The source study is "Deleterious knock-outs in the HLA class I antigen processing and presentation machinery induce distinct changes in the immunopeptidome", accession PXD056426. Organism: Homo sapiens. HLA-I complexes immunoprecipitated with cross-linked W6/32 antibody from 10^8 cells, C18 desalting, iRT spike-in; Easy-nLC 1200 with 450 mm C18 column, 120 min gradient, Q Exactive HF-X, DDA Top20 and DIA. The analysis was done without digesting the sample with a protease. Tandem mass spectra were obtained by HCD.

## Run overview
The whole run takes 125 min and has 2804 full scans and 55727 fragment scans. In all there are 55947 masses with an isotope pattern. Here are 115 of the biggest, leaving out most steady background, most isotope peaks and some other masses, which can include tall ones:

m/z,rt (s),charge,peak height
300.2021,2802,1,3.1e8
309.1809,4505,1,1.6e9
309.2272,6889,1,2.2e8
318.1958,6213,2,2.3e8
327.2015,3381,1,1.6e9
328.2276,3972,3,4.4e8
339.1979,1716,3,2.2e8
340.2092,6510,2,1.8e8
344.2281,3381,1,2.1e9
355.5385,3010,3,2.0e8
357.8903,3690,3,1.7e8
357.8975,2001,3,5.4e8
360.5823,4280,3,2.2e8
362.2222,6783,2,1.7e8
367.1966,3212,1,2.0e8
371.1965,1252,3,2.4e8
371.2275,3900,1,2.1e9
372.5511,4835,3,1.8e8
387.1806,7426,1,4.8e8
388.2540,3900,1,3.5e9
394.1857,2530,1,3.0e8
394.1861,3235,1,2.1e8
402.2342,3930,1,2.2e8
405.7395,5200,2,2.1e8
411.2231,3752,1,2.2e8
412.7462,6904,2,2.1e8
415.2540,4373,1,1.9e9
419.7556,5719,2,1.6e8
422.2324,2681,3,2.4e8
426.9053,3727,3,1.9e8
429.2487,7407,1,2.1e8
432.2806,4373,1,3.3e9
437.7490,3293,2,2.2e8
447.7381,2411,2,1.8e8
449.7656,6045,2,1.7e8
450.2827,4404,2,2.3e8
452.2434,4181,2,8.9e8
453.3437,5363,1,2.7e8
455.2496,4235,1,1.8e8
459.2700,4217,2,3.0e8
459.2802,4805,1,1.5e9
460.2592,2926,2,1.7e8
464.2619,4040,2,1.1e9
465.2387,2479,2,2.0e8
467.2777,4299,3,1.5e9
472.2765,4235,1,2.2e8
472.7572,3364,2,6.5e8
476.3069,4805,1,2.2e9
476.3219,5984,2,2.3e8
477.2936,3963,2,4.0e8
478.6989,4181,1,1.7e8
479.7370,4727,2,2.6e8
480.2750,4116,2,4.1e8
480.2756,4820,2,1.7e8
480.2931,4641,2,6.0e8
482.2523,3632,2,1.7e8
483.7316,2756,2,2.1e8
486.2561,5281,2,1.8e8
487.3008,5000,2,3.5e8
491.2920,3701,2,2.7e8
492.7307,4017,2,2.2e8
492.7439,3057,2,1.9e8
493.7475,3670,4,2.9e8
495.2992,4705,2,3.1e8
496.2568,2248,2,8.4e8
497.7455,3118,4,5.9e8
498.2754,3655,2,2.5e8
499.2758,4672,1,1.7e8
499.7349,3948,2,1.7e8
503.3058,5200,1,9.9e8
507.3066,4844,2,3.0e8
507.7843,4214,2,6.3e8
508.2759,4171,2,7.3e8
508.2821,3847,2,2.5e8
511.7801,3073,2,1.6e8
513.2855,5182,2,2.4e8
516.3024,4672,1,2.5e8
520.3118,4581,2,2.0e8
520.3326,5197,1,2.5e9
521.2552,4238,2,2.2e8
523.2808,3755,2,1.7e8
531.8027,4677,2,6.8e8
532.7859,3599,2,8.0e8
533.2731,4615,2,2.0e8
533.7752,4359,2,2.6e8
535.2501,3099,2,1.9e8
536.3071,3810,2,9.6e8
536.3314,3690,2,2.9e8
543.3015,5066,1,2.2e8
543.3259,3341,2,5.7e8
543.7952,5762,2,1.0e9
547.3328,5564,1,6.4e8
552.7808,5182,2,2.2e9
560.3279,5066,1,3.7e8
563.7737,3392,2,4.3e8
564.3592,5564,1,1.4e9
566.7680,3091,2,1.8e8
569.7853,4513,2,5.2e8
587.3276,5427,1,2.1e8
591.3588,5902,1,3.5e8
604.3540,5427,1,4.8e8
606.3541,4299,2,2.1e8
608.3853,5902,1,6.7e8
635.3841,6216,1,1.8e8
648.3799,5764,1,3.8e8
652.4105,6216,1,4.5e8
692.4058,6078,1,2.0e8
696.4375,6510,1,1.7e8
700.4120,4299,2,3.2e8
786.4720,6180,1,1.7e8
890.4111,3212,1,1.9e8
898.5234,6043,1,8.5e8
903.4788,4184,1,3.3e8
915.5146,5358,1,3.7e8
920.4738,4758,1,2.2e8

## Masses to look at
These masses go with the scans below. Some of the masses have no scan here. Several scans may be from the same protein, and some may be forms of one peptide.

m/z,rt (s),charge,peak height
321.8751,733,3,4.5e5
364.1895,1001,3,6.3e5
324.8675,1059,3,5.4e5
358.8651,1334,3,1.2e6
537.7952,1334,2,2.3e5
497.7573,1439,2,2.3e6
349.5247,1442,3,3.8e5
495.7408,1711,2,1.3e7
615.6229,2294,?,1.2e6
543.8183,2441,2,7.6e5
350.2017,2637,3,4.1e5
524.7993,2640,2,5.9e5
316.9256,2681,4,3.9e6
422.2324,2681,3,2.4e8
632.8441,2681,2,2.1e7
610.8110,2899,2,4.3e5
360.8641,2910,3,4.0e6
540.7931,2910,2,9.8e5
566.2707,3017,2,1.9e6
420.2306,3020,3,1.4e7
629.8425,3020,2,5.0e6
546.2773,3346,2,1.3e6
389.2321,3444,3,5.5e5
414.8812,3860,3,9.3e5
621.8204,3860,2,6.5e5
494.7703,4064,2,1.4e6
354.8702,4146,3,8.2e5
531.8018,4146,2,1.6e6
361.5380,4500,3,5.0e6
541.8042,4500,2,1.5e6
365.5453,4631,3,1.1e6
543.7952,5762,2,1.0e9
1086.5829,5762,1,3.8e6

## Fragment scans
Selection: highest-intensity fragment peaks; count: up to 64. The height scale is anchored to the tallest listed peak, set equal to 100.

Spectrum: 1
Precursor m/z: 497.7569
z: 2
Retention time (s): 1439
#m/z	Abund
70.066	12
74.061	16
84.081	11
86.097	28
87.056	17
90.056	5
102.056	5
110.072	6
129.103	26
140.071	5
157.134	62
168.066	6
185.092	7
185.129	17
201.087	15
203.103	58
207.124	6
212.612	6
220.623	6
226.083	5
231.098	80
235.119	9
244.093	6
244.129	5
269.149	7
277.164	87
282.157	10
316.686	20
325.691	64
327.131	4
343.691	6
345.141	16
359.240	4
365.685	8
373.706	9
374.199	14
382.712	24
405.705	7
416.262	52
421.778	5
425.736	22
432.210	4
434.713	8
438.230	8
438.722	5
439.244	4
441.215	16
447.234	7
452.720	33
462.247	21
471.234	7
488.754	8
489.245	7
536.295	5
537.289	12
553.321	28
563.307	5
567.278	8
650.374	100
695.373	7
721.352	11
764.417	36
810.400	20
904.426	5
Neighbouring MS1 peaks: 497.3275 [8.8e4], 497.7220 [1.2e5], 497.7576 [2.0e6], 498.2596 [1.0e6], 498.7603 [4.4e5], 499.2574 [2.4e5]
Labelled peaks:
650.374	y(6)
277.164	y(5)^2
231.098	b(2)
325.691	y(6)^2
203.103	a(2)
416.262	y(4)
764.417	y(7)
86.097	imm L/I
553.321	y(5)
382.712	y(7)^2
87.056	imm N
74.061	a(1)
345.141	b(3)
374.199	y(7)-NH3^2
70.066	imm P
235.119	PH internal
438.230	y(8)-H2O^2
488.754	p-H2O^2
447.234	y(8)^2
489.245	p-NH3^2
207.124	PH-CO internal
244.093	EN internal
110.072	imm H
226.083	EN-H2O internal
536.295	y(5)-NH3
102.056	imm E
438.722	y(8)-NH3^2
359.240	y(3)
432.210	b(8)^2
327.131	b(3)-H2O
Possible peptides:
1. TENPHGARL | 0.99
Source protein: Tetratricopeptide repeat protein 4 (TTC4, O95801)

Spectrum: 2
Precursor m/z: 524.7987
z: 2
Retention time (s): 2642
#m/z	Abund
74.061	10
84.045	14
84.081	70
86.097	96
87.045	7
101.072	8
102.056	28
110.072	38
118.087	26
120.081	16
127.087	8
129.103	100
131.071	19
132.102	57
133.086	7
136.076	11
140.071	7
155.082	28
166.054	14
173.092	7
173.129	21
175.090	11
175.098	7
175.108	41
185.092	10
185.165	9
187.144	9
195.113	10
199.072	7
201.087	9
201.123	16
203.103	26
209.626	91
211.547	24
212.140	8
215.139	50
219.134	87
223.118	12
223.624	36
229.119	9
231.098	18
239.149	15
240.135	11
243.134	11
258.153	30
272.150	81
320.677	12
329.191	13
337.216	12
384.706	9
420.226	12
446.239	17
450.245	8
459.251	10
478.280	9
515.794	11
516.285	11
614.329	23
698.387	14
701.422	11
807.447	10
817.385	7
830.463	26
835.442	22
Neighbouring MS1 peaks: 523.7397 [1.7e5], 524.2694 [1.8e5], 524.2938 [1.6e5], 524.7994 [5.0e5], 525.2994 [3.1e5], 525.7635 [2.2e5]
Labelled peaks:
86.097	imm L/I
219.134	y(2)
84.081	imm K-NH3
132.102	y(1)
102.056	imm E
830.463	b(7)
201.123	y(2)-H2O
84.045	imm E-H2O
516.285	p-NH3^2
701.422	b(6)
240.135	b(2)-H2O
515.794	p-H2O^2
74.061	imm T
459.251	b(8)^2
450.245	b(8)-H2O^2
Possible peptides:
1. KEKTTLESL | 0.90
Source protein: Transcription factor SOX-5 (SOX5, P35711)

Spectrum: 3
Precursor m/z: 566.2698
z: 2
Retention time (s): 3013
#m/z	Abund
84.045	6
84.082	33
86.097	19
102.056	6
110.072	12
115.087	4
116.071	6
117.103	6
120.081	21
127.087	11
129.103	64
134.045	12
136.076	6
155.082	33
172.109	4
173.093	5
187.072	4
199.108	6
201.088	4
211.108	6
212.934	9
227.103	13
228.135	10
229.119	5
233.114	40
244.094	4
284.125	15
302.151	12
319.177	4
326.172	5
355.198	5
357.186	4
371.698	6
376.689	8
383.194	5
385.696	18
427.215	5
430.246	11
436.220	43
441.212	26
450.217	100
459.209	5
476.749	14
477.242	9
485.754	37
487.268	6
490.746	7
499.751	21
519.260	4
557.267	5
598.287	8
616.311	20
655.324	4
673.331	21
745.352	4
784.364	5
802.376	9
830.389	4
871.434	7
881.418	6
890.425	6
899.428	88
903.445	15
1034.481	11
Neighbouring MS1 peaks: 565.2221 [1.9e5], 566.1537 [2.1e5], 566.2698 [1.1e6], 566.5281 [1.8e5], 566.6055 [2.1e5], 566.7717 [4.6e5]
Labelled peaks:
450.217	b(9)^2
899.428	b(9)
233.114	y(2)
155.082	b(2)
84.082	imm K-NH3
441.212	b(9)-H2O^2
120.081	imm F
499.751	b(10)^2
673.331	b(7)
616.311	b(6)
385.696	b(8)^2
284.125	EGP internal
227.103	PE internal
134.045	y(1)
302.151	b(3)
430.246	b(4)
127.087	a(2)
1034.481	y(10)
376.689	b(8)-H2O^2
871.434	a(9)
490.746	b(10)-H2O^2
199.108	PE-CO internal
881.418	b(9)-H2O
102.056	imm E
487.268	b(5)
211.108	EV-H2O internal
84.045	imm E-H2O
326.172	PEV internal
383.194	GPEV internal
557.267	p-H2O^2
229.119	EV internal
459.209	y(4)
244.094	GEG internal
655.324	b(7)-H2O
830.389	y(8)
187.072	GE internal
Possible peptides:
1. PGFKGEGPEVD | 0.99
Source protein: Neuroblast differentiation-associated protein AHNAK (AHNAK, Q09666)

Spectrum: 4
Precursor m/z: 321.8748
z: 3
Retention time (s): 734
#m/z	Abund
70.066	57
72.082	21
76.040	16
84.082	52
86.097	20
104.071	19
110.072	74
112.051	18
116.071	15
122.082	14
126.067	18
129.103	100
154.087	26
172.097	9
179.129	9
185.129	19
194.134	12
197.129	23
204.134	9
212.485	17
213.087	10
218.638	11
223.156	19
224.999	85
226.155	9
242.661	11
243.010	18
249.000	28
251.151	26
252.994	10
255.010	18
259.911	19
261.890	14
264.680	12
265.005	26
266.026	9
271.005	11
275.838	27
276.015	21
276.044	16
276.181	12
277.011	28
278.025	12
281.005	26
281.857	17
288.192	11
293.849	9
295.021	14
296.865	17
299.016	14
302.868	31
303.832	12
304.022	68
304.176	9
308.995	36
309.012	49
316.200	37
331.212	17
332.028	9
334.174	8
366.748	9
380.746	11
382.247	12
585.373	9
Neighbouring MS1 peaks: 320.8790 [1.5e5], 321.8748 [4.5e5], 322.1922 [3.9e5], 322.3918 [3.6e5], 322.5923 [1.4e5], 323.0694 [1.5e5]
Labelled peaks:
110.072	imm H
70.066	imm P
84.082	imm K-NH3
316.200	p-NH3^3
251.151	b(2)
72.082	imm V
86.097	imm L/I
223.156	a(2)
331.212	b(6)^2
76.040	y(1)
382.247	GPKV internal
264.680	y(5)^2
380.746	b(7)^2
218.638	b(4)^2
204.134	y(2)
585.373	y(6)
Possible peptides:
1. HLKGPKVKG | 0.99
Source protein: Neuroblast differentiation-associated protein AHNAK (AHNAK, Q09666)

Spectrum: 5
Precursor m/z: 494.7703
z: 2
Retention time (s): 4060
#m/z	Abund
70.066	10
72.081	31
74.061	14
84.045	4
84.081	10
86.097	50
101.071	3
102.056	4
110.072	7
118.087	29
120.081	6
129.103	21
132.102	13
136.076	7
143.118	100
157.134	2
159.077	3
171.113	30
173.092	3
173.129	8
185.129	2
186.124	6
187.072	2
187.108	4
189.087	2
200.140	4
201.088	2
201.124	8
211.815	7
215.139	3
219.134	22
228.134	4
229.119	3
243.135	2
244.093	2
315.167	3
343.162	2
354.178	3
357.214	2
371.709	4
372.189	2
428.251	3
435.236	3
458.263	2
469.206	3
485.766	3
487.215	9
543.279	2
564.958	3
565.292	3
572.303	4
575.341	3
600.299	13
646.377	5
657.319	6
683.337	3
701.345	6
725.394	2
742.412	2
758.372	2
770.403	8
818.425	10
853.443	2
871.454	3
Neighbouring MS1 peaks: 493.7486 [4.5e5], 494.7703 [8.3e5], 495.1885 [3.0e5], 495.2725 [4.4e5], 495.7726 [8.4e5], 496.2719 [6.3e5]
Labelled peaks:
143.118	a(2)
86.097	imm L/I
72.081	imm V
171.113	b(2)
118.087	y(1)
219.134	y(2)
74.061	imm T
818.425	y(8)
84.081	imm K-NH3
770.403	b(8)
201.124	y(2)-H2O
657.319	b(7)
646.377	y(6)
200.140	a(3)
228.134	b(3)
315.167	a(4)
871.454	b(9)
229.119	DI internal
215.139	IT internal
428.251	AKDI internal
159.077	DA-CO internal
485.766	p-H2O^2
575.341	y(5)
372.189	GDAK internal
458.263	KDIT internal
357.214	KDI internal
742.412	a(8)
244.093	GDA internal
853.443	b(9)-H2O
343.162	b(4)
187.072	DA internal
Possible peptides:
1. GLGDAKDITV | 0.99
Source protein: Diphthine methyl ester synthase (DPH5, Q9H2P9)

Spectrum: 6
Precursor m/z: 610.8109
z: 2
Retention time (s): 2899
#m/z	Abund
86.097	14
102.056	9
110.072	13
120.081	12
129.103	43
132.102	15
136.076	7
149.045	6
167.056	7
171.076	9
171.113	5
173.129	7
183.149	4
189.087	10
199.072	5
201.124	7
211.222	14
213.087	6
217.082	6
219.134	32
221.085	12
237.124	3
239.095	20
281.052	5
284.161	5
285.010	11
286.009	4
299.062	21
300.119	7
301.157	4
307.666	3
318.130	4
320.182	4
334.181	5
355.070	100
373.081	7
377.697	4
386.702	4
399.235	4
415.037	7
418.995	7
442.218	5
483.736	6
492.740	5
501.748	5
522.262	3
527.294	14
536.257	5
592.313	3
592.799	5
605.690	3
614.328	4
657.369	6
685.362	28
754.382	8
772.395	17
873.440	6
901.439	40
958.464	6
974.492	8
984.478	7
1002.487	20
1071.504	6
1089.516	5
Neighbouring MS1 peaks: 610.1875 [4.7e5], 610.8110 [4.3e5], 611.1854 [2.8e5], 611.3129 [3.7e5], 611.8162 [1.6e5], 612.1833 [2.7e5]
Labelled peaks:
901.439	b(8)
219.134	y(2)
685.362	b(6)
1002.487	b(9)
772.395	b(7)
132.102	y(1)
86.097	imm L/I
527.294	b(4)
102.056	imm E
754.382	b(7)-H2O
974.492	a(9)
300.119	SET-H2O internal
984.478	b(9)-H2O
201.124	y(2)-H2O
1071.504	b(10)-H2O
657.369	a(6)
873.440	a(8)
1089.516	b(10)
442.218	b(8)-H2O^2
536.257	y(5)
334.181	b(6)-H2O^2
501.748	b(9)^2
492.740	b(9)-H2O^2
318.130	SET internal
377.697	b(7)-H2O^2
399.235	b(3)
614.328	b(5)
320.182	y(3)
386.702	b(7)^2
307.666	b(5)^2
Possible peptides:
1. RELQSASETSL | 0.99
Source protein: Chromodomain-helicase-DNA-binding protein 9 (CHD9, Q3L8U1)

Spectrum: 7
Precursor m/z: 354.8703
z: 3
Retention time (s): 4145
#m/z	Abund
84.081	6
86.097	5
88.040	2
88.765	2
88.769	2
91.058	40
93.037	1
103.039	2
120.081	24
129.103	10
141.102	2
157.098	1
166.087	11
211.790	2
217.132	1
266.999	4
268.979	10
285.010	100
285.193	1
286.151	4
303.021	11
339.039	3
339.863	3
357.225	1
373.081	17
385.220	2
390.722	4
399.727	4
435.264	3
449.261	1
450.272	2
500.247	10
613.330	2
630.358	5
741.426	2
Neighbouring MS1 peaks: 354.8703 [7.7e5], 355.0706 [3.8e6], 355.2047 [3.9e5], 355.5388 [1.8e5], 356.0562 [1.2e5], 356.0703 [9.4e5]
Labelled peaks:
120.081	imm F
166.087	y(1)
500.247	b(4)
84.081	imm K-NH3
86.097	imm L/I
399.727	b(7)^2
390.722	b(7)-H2O^2
286.151	b(2)
450.272	y(4)
613.330	b(5)
385.220	b(3)
741.426	b(6)
88.040	imm D
285.193	KGV internal
449.261	b(8)^2
357.225	a(3)
Possible peptides:
1. REVDIKGVF | 0.99
Source protein: Sorbitol dehydrogenase (SORD, Q00796)

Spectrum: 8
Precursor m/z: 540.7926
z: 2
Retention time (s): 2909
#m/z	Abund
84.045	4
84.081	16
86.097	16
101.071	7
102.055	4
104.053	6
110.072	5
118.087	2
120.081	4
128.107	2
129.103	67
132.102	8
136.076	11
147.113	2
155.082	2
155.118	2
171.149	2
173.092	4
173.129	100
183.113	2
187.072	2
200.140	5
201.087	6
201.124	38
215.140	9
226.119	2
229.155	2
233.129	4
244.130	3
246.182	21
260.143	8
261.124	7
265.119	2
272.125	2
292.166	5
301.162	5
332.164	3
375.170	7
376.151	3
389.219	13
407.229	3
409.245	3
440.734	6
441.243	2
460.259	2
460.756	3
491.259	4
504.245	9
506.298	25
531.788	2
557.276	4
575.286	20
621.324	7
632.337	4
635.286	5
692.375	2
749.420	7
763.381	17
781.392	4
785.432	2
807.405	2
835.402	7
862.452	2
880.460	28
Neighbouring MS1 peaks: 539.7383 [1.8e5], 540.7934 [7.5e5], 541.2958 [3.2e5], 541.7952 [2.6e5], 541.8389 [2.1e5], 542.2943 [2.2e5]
Labelled peaks:
173.129	a(2)
201.124	b(2)
880.460	y(7)
506.298	y(4)
246.182	y(2)
575.286	b(5)
84.081	imm K-NH3
389.219	PYK internal
136.076	imm Y
504.245	KDPY internal
260.143	MK internal
375.170	MKD internal
749.420	y(6)
835.402	b(7)
621.324	y(5)
261.124	PY internal
440.734	y(7)^2
104.053	imm M
292.166	YK internal
557.276	b(5)-H2O
233.129	PY-CO internal
409.245	y(3)
376.151	DPY internal
244.130	KD internal
332.164	b(3)
229.155	y(2)-NH3
183.113	b(2)-H2O
118.087	y(1)
862.452	y(7)-H2O
531.788	p-H2O^2
460.259	b(4)
807.405	a(7)
Possible peptides:
1. TVMKDPYKV | 0.99
Source protein: Nucleolar GTP-binding protein 2 (GNL2, Q13823)

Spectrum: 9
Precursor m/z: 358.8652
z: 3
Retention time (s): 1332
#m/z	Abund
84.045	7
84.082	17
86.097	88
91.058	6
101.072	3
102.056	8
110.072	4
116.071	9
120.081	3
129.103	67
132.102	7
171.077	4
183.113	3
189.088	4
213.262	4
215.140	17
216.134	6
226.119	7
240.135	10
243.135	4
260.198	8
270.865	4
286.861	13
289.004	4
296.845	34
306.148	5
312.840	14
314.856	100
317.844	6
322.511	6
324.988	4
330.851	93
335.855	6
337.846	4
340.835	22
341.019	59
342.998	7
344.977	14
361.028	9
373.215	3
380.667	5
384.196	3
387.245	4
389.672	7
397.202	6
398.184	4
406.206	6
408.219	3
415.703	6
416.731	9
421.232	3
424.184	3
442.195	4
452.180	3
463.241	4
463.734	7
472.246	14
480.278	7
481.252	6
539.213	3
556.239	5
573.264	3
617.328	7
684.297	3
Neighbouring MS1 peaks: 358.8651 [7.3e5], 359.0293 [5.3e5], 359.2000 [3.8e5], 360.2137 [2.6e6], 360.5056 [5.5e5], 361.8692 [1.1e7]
Labelled peaks:
86.097	imm L/I
84.082	imm K-NH3
215.140	a(2)
472.246	b(8)^2
416.731	y(7)^2
260.198	y(2)
102.056	imm E
132.102	y(1)
84.045	imm E-H2O
463.734	b(8)-NH3^2
617.328	y(5)
481.252	y(8)^2
463.241	b(8)-H2O^2
243.135	b(2)
373.215	y(6)^2
408.219	y(7)-NH3^2
101.072	imm Q
Possible peptides:
1. LESKDNQKL | 0.99
Source protein: Sin3 histone deacetylase corepressor complex component SDS3 (SUDS3, Q9H7L9)

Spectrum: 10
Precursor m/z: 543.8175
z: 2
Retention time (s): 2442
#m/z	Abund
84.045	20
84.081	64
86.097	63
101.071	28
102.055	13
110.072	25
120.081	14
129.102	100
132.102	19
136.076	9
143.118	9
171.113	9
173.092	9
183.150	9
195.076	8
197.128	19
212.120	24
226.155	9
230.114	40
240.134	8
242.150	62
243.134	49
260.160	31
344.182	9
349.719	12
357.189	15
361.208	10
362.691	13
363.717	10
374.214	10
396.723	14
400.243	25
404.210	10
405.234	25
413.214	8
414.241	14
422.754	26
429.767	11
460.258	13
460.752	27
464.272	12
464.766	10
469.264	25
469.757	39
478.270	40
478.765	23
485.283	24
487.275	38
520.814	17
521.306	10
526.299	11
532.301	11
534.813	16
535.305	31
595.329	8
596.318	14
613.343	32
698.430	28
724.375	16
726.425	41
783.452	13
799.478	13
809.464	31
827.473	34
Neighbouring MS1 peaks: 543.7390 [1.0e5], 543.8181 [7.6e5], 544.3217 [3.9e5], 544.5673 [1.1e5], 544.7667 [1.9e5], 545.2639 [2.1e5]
Labelled peaks:
84.081	imm K-NH3
86.097	imm L/I
242.150	y(2)-H2O
243.134	y(2)-NH3
726.425	b(6)
230.114	TQ internal
478.270	b(8)^2
469.757	b(8)-NH3^2
827.473	b(7)
613.343	b(5)
535.305	p-NH3^2
809.464	b(7)-H2O
260.160	y(2)
698.430	a(6)
101.071	imm Q
405.234	b(7)-H2O^2
469.264	b(8)-H2O^2
485.283	b(4)
84.045	imm E-H2O
132.102	y(1)
534.813	p-H2O^2
357.189	b(3)
414.241	b(7)^2
596.318	b(5)-NH3
102.055	imm E
799.478	a(7)
361.208	y(3)
363.717	b(6)^2
344.182	y(3)-NH3
595.329	b(5)-H2O
Possible peptides:
1. REAKQLTQL | 0.99
Source protein: CBY1-interacting BAR domain-containing protein 1 (CIBAR1, A1XBS5)

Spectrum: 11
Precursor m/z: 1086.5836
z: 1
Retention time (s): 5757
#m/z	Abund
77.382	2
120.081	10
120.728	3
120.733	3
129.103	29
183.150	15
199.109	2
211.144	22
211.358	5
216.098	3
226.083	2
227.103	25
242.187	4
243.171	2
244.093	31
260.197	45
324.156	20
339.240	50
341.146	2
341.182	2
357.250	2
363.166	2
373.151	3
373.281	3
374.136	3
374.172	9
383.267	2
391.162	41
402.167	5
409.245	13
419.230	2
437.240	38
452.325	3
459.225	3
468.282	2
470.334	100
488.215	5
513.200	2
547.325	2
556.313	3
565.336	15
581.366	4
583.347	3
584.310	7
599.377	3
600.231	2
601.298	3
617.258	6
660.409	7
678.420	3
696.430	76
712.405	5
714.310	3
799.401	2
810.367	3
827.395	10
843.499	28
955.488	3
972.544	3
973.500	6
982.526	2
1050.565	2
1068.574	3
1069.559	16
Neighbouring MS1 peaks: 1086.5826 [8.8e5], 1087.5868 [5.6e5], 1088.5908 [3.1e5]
Labelled peaks:
470.334	y(4)
696.430	y(6)
339.240	PIK internal
260.197	y(2)
391.162	b(3)
437.240	PEPI internal
244.093	b(2)
843.499	y(7)
227.103	PE internal
211.144	PI internal
324.156	PEP internal
1069.559	p-NH3
565.336	PEPIK internal
183.150	PI-CO internal
120.081	imm F
827.395	b(7)
374.172	EFP internal
617.258	b(5)
488.215	b(4)
242.187	y(2)-H2O
581.366	y(5)-H2O
452.325	y(4)-H2O
972.544	y(8)
373.281	y(3)
1068.574	p-H2O
678.420	y(6)-H2O
599.377	y(5)
216.098	a(2)
810.367	b(7)-NH3
714.310	b(6)
955.488	b(8)
199.109	PE-CO internal
600.231	b(5)-NH3
799.401	a(7)
363.166	a(3)
468.282	EPIK internal
Possible peptides:
1. NEFPEPIKL | 0.99
Source protein: Ras-related protein Rab-7a (RAB7A, P51149)

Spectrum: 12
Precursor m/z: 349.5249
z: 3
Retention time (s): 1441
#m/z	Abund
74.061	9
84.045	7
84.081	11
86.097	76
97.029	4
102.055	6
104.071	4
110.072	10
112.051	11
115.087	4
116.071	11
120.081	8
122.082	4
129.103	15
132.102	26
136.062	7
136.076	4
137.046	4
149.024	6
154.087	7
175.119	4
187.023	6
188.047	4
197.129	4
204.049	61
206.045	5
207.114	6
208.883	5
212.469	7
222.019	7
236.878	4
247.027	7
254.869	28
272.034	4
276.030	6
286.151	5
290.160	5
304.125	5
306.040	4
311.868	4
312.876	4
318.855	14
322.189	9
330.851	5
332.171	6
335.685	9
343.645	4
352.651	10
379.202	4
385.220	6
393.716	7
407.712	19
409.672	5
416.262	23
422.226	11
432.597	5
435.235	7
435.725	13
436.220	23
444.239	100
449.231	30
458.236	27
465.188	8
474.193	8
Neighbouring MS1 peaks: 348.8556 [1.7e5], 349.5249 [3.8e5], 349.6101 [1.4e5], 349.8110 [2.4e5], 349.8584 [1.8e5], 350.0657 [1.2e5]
Labelled peaks:
86.097	imm L/I
449.231	b(8)-H2O^2
458.236	b(8)^2
132.102	y(1)
407.712	b(7)^2
74.061	imm T
335.685	b(5)^2
84.045	imm E-H2O
102.055	imm E
385.220	b(3)
286.151	b(2)
379.202	b(6)^2
Possible peptides:
1. REVERSGTL | 0.99
Source protein: NAD(+) hydrolase SARM1 (SARM1, Q6SZW1)

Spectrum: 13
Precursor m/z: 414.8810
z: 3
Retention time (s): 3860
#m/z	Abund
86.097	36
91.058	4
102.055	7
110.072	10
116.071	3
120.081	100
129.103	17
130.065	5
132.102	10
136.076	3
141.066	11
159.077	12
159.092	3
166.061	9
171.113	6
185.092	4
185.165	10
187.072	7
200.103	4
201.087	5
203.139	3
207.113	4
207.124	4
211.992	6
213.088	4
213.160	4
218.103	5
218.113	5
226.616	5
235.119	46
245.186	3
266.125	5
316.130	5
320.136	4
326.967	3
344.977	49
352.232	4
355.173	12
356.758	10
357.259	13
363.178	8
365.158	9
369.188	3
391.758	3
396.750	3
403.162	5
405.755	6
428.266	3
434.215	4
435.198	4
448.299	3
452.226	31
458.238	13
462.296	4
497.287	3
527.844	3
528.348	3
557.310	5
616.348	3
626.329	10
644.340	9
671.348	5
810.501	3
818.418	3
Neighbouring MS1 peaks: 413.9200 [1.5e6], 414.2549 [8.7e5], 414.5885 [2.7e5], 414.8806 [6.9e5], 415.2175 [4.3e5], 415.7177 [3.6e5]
Labelled peaks:
120.081	imm F
235.119	PH internal
86.097	imm L/I
452.226	y(4)
355.173	y(3)
110.072	imm H
626.329	b(5)-H2O
644.340	b(5)
363.178	PHQ internal
102.055	imm E
201.087	y(2)-NH3
218.113	y(2)
557.310	b(4)
226.616	y(4)^2
403.162	WES internal
266.125	HQ internal
316.130	WE internal
218.103	y(4)-NH3^2
200.103	y(2)-H2O
434.215	y(4)-H2O
207.124	PH-CO internal
435.198	y(4)-NH3
159.092	imm W
428.266	b(3)
616.348	a(5)
Possible peptides:
1. KIWESFPHQA | 0.99
Source protein: DIS3-like exonuclease 1 (DIS3L, Q8TF46)

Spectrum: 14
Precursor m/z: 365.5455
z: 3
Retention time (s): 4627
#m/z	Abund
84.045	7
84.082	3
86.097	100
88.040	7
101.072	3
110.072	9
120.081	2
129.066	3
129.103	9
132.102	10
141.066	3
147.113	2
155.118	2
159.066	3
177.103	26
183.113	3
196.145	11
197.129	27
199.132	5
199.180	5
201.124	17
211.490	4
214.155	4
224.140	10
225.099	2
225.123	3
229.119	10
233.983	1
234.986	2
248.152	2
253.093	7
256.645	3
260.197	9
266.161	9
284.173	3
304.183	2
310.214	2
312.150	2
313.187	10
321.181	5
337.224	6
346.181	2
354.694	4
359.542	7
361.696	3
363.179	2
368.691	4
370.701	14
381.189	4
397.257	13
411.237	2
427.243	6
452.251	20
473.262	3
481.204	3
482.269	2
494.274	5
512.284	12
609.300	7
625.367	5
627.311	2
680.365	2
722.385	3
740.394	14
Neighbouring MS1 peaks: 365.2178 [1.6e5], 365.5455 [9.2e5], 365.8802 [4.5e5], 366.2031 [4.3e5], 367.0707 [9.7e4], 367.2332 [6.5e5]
Labelled peaks:
86.097	imm L/I
452.251	b(4)-H2O
201.124	ID-CO internal
740.394	y(6)
370.701	y(6)^2
397.257	y(3)
512.284	y(4)
313.187	y(5)^2
224.140	b(2)-H2O
229.119	ID internal
132.102	y(1)
266.161	HK internal
110.072	imm H
260.197	y(2)
88.040	imm D
84.045	imm Q-NH3
253.093	DH internal
359.542	p-H2O^3
337.224	b(3)-H2O
427.243	y(7)^2
494.274	y(4)-H2O
625.367	y(5)
199.132	y(3)^2
214.155	a(2)
381.189	DHK internal
84.082	imm K-NH3
481.204	DLDH internal
256.645	y(4)^2
473.262	b(8)-H2O^2
722.385	y(6)-H2O
101.072	a(1)
225.123	b(2)-NH3
361.696	y(6)-H2O^2
482.269	b(8)^2
680.365	b(6)-H2O
304.183	y(5)-H2O^2
225.099	DH-CO internal
Possible peptides:
1. QLIDLDHKL | 0.99
Source protein: Intraflagellar transport protein 46 homolog (IFT46, Q9NQC8)

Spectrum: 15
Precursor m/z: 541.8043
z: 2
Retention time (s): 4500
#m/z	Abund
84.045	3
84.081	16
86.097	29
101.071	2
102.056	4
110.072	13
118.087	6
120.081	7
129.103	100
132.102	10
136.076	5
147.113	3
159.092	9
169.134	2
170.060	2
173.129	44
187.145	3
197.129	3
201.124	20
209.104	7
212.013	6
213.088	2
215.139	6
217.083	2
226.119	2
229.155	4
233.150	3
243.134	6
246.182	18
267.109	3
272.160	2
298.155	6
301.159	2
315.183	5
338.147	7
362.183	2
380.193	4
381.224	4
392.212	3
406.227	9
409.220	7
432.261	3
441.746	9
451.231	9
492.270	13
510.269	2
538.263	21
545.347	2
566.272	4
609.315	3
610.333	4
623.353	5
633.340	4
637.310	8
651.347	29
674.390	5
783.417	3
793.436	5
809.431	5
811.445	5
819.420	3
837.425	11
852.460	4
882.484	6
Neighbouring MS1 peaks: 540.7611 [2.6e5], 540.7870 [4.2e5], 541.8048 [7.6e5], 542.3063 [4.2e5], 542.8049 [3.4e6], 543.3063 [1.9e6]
Labelled peaks:
173.129	a(2)
651.347	b(6)
86.097	imm L/I
538.263	b(5)
201.124	b(2)
246.182	y(2)
84.081	imm K-NH3
110.072	imm H
837.425	b(7)
406.227	y(6)^2
159.092	imm W
451.231	LAHE internal
441.746	y(7)^2
209.104	AH internal
409.220	b(4)
338.147	AHE internal
882.484	y(7)
118.087	y(1)
215.139	EL-CO internal
243.134	EL internal
623.353	a(6)
793.436	y(6)-H2O
674.390	y(5)
315.183	WK internal
809.431	a(7)
811.445	y(6)
381.224	a(4)
566.272	HELW internal
633.340	b(6)-H2O
102.056	imm E
380.193	HEL internal
229.155	y(2)-NH3
84.045	imm E-H2O
432.261	y(3)
819.420	b(7)-H2O
267.109	HE internal
272.160	b(3)
510.269	a(5)
362.183	HEL-H2O internal
545.347	y(4)
Possible peptides:
1. SLAHELWKV | 0.99
Source protein: Trinucleotide repeat-containing gene 6A protein (TNRC6A, Q8NDV7)

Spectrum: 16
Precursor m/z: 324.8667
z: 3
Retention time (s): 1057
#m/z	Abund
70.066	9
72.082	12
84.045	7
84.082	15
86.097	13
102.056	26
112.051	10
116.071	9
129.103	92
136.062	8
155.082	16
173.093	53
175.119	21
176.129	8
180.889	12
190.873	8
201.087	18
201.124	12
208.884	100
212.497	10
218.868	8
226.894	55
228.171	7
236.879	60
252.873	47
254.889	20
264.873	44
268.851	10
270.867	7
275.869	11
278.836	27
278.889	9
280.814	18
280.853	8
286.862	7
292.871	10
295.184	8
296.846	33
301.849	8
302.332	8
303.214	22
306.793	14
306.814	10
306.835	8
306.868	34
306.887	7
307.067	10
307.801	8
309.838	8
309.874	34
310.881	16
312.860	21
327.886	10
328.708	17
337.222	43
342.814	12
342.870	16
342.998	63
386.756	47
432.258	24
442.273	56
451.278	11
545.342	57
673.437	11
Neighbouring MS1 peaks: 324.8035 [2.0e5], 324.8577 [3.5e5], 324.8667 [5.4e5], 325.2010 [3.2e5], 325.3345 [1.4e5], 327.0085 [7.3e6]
Labelled peaks:
545.342	y(4)
442.273	y(7)-H2O^2
173.093	a(2)
386.756	y(6)^2
337.222	y(5)^2
102.056	imm E
432.258	y(3)
303.214	y(2)
175.119	y(1)
201.087	b(2)
328.708	y(5)-NH3^2
84.082	imm K-NH3
86.097	imm L/I
72.082	imm V
451.278	y(7)^2
673.437	y(5)
84.045	imm E-H2O
Possible peptides:
1. AEVKIEKR | 0.99
Source protein: E3 ubiquitin-protein ligase HUWE1 (HUWE1, Q7Z6Z7)

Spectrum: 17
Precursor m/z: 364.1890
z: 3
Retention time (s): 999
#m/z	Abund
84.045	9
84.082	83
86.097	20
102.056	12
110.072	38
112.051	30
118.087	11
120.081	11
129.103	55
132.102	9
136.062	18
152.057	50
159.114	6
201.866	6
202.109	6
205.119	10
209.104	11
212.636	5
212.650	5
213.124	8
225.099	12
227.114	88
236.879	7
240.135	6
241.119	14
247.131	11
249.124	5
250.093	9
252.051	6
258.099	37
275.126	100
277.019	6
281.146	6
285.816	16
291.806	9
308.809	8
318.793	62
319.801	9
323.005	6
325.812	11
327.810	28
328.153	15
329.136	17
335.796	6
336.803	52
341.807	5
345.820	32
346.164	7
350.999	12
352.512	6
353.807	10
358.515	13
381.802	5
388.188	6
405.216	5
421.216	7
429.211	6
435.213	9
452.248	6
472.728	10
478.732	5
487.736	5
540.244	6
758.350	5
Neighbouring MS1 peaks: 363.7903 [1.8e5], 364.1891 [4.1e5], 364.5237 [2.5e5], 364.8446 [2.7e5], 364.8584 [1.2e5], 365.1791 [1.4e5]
Labelled peaks:
84.082	imm K-NH3
110.072	imm H
241.119	b(2)-NH3
358.515	p-NH3^3
102.056	imm E
120.081	imm F
118.087	y(1)
472.728	y(8)-H2O^2
205.119	y(2)
435.213	b(7)-NH3^2
84.045	imm E-H2O
429.211	y(4)
240.135	b(2)-H2O
540.244	y(5)-H2O
388.188	b(3)-NH3
478.732	b(8)-NH3^2
405.216	b(3)
Possible peptides:
1. KEFKESHSV | 0.90
Source protein: PR domain zinc finger protein 2 (PRDM2, Q13029)

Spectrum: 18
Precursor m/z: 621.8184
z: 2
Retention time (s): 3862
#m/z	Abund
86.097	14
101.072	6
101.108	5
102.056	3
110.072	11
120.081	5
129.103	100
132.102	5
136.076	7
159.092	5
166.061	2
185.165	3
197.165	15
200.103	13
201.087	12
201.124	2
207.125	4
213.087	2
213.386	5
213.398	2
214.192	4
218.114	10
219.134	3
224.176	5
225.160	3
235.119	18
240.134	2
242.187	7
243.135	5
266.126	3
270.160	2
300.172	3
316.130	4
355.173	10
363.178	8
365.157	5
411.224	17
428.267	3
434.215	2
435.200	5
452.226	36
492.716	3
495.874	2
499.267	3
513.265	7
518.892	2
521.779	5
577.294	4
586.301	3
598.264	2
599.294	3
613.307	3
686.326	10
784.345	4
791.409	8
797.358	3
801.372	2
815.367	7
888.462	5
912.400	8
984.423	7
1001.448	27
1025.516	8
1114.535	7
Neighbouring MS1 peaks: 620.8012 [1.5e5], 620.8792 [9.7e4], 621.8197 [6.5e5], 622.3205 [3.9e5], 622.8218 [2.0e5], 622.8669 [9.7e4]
The same neutral mass as scan 13, at another charge and at about the same time. Shared peaks include scan 13's b(3), y(2), y(3) and y(4).
Labelled peaks:
452.226	y(4)
1001.448	y(8)
235.119	PH internal
86.097	imm L/I
200.103	y(2)-H2O
201.087	y(2)-NH3
110.072	imm H
686.326	y(6)
355.173	y(3)
218.114	y(2)
363.178	PHQ internal
1025.516	b(8)
791.409	b(6)
815.367	y(7)
1114.535	y(9)
513.265	b(8)^2
984.423	y(8)-NH3
242.187	b(2)
101.072	imm Q
120.081	imm F
224.176	b(2)-H2O
159.092	imm W
435.200	y(4)-NH3
101.108	a(1)
888.462	b(7)
214.192	a(2)
207.125	PH-CO internal
577.294	b(9)^2
316.130	WE internal
428.267	b(3)
797.358	y(7)-H2O
225.160	b(2)-NH3
102.056	imm E
599.294	y(5)
266.126	HQ internal
613.307	p-NH3^2
300.172	IW internal
492.716	y(8)-NH3^2
434.215	y(4)-H2O
Possible peptides:
1. KIWESFPHQA | 0.99
Source protein: DIS3-like exonuclease 1 (DIS3L, Q8TF46)

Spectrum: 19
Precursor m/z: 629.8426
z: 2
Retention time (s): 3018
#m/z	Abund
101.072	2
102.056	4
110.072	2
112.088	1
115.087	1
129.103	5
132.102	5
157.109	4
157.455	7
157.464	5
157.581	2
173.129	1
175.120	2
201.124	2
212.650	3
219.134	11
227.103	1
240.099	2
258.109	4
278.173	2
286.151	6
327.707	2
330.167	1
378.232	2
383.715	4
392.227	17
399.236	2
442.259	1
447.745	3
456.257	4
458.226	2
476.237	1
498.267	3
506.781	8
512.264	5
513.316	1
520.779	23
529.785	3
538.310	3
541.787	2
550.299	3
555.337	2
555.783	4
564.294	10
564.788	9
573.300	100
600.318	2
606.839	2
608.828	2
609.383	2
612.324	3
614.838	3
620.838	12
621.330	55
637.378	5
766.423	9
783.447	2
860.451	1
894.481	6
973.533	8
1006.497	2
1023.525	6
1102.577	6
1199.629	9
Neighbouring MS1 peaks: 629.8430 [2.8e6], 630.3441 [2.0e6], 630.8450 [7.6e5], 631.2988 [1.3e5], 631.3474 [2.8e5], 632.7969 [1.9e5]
Labelled peaks:
621.330	p-NH3^2
520.779	b(8)^2
392.227	b(6)^2
620.838	p-H2O^2
219.134	y(2)
564.294	b(9)^2
766.423	b(6)-NH3
973.533	y(8)
1102.577	y(9)
1023.525	b(8)-NH3
286.151	b(2)
894.481	b(7)-NH3
512.264	b(8)-NH3^2
637.378	b(5)-NH3
132.102	y(1)
456.257	b(7)^2
102.056	imm E
555.783	b(9)-NH3^2
258.109	EQ internal
383.715	b(6)-NH3^2
447.745	b(7)-NH3^2
538.310	b(4)-NH3
201.124	y(2)-H2O
101.072	imm Q
783.447	b(6)
555.337	b(4)
458.226	y(4)-H2O
240.099	EQ-H2O internal
327.707	b(5)^2
399.236	b(3)
860.451	y(7)
330.167	y(3)-H2O
112.088	imm R-NH3
476.237	y(4)
Possible peptides:
1. RELRVEQESL | 0.99
Source protein: Ataxin-10 (ATXN10, Q9UBB4)

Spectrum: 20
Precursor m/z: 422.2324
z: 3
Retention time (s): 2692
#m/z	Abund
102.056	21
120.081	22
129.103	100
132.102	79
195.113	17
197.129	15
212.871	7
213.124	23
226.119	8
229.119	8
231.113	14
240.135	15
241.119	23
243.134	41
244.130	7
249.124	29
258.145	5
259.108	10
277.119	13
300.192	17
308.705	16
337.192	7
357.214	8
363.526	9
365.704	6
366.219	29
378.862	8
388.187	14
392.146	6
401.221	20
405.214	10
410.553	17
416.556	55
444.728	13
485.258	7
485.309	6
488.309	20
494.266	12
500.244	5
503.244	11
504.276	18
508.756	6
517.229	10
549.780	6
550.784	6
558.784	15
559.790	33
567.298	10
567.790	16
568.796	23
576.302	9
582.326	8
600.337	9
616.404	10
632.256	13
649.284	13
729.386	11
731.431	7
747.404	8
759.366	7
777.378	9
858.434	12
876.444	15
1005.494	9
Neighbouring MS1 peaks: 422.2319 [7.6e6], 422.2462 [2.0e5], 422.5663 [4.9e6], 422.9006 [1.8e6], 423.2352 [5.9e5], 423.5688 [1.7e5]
Labelled peaks:
132.102	y(1)
416.556	p-NH3^3
243.134	y(2)-H2O
559.790	y(9)-H2O^2
366.219	y(6)^2
249.124	EF-CO internal
568.796	y(9)^2
241.119	b(2)-NH3
120.081	imm F
102.056	imm E
488.309	y(4)
504.276	y(8)^2
300.192	y(5)-NH3^2
308.705	y(5)^2
240.135	b(2)-H2O
558.784	b(9)-NH3^2
388.187	b(3)-NH3
444.728	b(7)-NH3^2
277.119	EF internal
649.284	b(5)
632.256	b(5)-NH3
494.266	b(8)-NH3^2
517.229	b(4)-NH3
616.404	y(5)
567.298	b(9)^2
259.108	EF-H2O internal
405.214	b(3)
777.378	b(6)
357.214	y(6)-H2O^2
229.119	VE internal
731.431	y(6)
759.366	b(6)-H2O
244.130	DK internal
485.309	KKVE internal
392.146	FED internal
258.145	b(2)
Possible peptides:
1. KEFEDKKVEL | 0.99
Source protein: Sin3 histone deacetylase corepressor complex component SDS3 (SUDS3, Q9H7L9)

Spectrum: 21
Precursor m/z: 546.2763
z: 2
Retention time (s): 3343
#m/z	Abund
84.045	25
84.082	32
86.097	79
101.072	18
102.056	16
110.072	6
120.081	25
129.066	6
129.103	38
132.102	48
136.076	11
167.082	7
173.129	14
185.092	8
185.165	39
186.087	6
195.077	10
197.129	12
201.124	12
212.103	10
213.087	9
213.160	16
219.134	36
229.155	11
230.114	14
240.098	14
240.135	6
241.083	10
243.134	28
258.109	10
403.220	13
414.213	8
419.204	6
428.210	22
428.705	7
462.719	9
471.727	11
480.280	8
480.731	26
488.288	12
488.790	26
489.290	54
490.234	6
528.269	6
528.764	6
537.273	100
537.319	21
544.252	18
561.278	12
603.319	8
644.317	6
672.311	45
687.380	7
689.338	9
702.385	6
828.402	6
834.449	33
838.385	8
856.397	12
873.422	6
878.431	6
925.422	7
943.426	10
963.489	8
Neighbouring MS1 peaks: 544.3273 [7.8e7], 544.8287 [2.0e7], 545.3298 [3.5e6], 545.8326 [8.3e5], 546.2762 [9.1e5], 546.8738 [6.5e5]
Labelled peaks:
537.273	p-H2O^2
86.097	imm L/I
132.102	y(1)
672.311	b(5)-NH3
219.134	y(2)
834.449	y(7)
480.731	b(8)^2
84.045	imm E-H2O
120.081	imm F
428.210	b(7)-H2O^2
101.072	a(1)
544.252	b(4)-NH3
102.056	imm E
230.114	a(2)
240.098	b(2)-H2O
403.220	y(4)
201.124	y(2)-H2O
856.397	b(7)-NH3
561.278	b(4)
471.727	b(8)-H2O^2
241.083	b(2)-NH3
943.426	b(8)-NH3
258.109	b(2)
689.338	b(5)
185.092	PS internal
963.489	y(8)
167.082	PS-H2O internal
687.380	y(6)
428.705	b(7)-NH3^2
873.422	b(7)
Possible peptides:
1. QEFRQPSSL | 0.99
Source protein: Ubinuclein-1 (UBN1, Q9NPG3)

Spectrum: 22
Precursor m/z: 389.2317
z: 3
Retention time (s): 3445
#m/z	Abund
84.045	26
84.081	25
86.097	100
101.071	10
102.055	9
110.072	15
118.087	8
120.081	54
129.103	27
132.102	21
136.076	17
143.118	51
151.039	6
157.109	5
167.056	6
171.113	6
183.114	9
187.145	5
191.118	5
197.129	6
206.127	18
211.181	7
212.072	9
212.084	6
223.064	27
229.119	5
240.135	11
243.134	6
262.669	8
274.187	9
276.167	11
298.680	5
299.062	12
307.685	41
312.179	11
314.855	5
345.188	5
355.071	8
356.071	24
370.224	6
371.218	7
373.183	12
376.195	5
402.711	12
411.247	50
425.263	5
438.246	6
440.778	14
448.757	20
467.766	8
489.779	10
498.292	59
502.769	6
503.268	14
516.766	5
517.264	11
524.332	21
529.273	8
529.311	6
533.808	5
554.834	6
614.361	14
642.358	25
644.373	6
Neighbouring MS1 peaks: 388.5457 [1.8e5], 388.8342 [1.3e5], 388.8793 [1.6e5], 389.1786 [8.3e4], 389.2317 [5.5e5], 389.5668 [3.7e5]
Labelled peaks:
86.097	imm L/I
498.292	y(8)^2
143.118	a(2)
411.247	y(3)
642.358	b(6)
524.332	y(4)
206.127	y(3)^2
110.072	imm H
440.778	y(7)^2
614.361	a(6)
489.779	y(8)-NH3^2
274.187	y(2)
262.669	y(4)^2
529.273	b(5)
118.087	y(1)
554.834	y(9)^2
171.113	b(2)
370.224	y(9)^3
438.246	b(8)-NH3^2
229.119	LD internal
Possible peptides:
1. GLDRSLLHRV | 0.99
Source protein: NAD(+) hydrolase SARM1 (SARM1, Q6SZW1)

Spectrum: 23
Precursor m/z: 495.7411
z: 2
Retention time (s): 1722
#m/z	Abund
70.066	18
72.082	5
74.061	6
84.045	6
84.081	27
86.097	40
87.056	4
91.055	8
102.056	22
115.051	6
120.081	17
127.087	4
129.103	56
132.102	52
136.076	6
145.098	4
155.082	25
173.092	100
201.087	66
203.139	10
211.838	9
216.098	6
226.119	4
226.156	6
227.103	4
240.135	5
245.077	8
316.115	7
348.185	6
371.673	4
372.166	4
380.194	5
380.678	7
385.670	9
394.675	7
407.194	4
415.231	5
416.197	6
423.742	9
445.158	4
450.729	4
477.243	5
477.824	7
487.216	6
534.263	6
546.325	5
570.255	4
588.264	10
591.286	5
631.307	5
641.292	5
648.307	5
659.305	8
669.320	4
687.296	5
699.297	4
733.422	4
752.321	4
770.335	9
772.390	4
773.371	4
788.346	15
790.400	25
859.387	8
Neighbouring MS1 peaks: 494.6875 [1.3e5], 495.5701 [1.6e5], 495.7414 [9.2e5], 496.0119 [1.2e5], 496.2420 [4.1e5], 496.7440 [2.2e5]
Labelled peaks:
173.092	a(2)
201.087	b(2)
132.102	y(1)
86.097	imm L/I
84.081	imm K-NH3
790.400	y(7)
102.056	imm E
788.346	b(7)
203.139	y(2)
385.670	b(7)-H2O^2
770.335	b(7)-H2O
659.305	a(6)
859.387	b(8)
245.077	ED internal
394.675	b(7)^2
316.115	b(3)
216.098	NT internal
487.216	DEKN internal
84.045	imm E-H2O
74.061	imm T
687.296	b(6)
415.231	KNTA internal
546.325	y(5)
773.371	y(7)-NH3
445.158	b(4)
87.056	imm N
772.390	y(7)-H2O
Possible peptides:
1. AEDEKNTAL | 0.98
Source protein: Superkiller complex protein 3 (SKIC3, Q6PGP7)

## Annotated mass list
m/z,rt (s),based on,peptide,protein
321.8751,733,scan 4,HLKGPKVKG,AHNAK
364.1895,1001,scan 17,KEFKESHSV,PRDM2
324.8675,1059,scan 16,AEVKIEKR,HUWE1
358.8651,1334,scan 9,LESKDNQKL,SUDS3
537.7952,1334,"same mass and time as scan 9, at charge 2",LESKDNQKL,SUDS3
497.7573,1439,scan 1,TENPHGARL,TTC4
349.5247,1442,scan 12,REVERSGTL,SARM1
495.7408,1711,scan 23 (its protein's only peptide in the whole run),AEDEKNTAL,SKIC3 (rests on one peptide)
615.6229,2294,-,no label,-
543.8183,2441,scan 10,REAKQLTQL,CIBAR1
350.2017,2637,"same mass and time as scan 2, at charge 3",KEKTTLESL,SOX5
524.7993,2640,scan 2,KEKTTLESL,SOX5
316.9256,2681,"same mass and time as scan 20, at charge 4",KEFEDKKVEL,SUDS3
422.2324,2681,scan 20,KEFEDKKVEL,SUDS3
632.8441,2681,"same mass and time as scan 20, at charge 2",KEFEDKKVEL,SUDS3
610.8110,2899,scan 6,RELQSASETSL,CHD9
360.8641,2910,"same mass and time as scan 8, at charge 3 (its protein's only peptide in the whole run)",TVMKDPYKV,GNL2 (rests on one peptide)
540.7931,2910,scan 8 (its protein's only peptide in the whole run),TVMKDPYKV,GNL2 (rests on one peptide)
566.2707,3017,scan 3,PGFKGEGPEVD,AHNAK
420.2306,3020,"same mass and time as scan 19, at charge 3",RELRVEQESL,ATXN10
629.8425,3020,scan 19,RELRVEQESL,ATXN10
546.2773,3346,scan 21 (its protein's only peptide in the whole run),QEFRQPSSL,UBN1 (rests on one peptide)
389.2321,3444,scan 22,GLDRSLLHRV,SARM1
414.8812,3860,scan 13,KIWESFPHQA,DIS3L
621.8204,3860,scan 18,KIWESFPHQA,DIS3L
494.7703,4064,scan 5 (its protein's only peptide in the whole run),GLGDAKDITV,DPH5 (rests on one peptide)
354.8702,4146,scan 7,REVDIKGVF,SORD
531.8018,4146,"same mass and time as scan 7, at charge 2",REVDIKGVF,SORD
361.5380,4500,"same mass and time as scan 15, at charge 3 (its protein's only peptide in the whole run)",SLAHELWKV,TNRC6A (rests on one peptide)
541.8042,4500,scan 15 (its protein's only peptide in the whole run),SLAHELWKV,TNRC6A (rests on one peptide)
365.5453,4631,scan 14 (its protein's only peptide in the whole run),QLIDLDHKL,IFT46 (rests on one peptide)
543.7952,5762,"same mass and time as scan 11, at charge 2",NEFPEPIKL,RAB7A
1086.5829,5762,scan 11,NEFPEPIKL,RAB7A

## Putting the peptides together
- Scans 3 and 4: 2 peptides of Neuroblast differentiation-associated protein AHNAK (AHNAK, Q09666). These scans cover residues 1203-1211 and 1393-1403 of its 5890 residues.
- Scans 9 and 20: 2 peptides of Sin3 histone deacetylase corepressor complex component SDS3 (SUDS3, Q9H7L9). These scans cover residues 137-146 and 277-285 of its 328 residues.
- Scans 12 and 22: 2 peptides of NAD(+) hydrolase SARM1 (SARM1, Q6SZW1). These scans cover residues 285-293 and 509-518 of its 724 residues.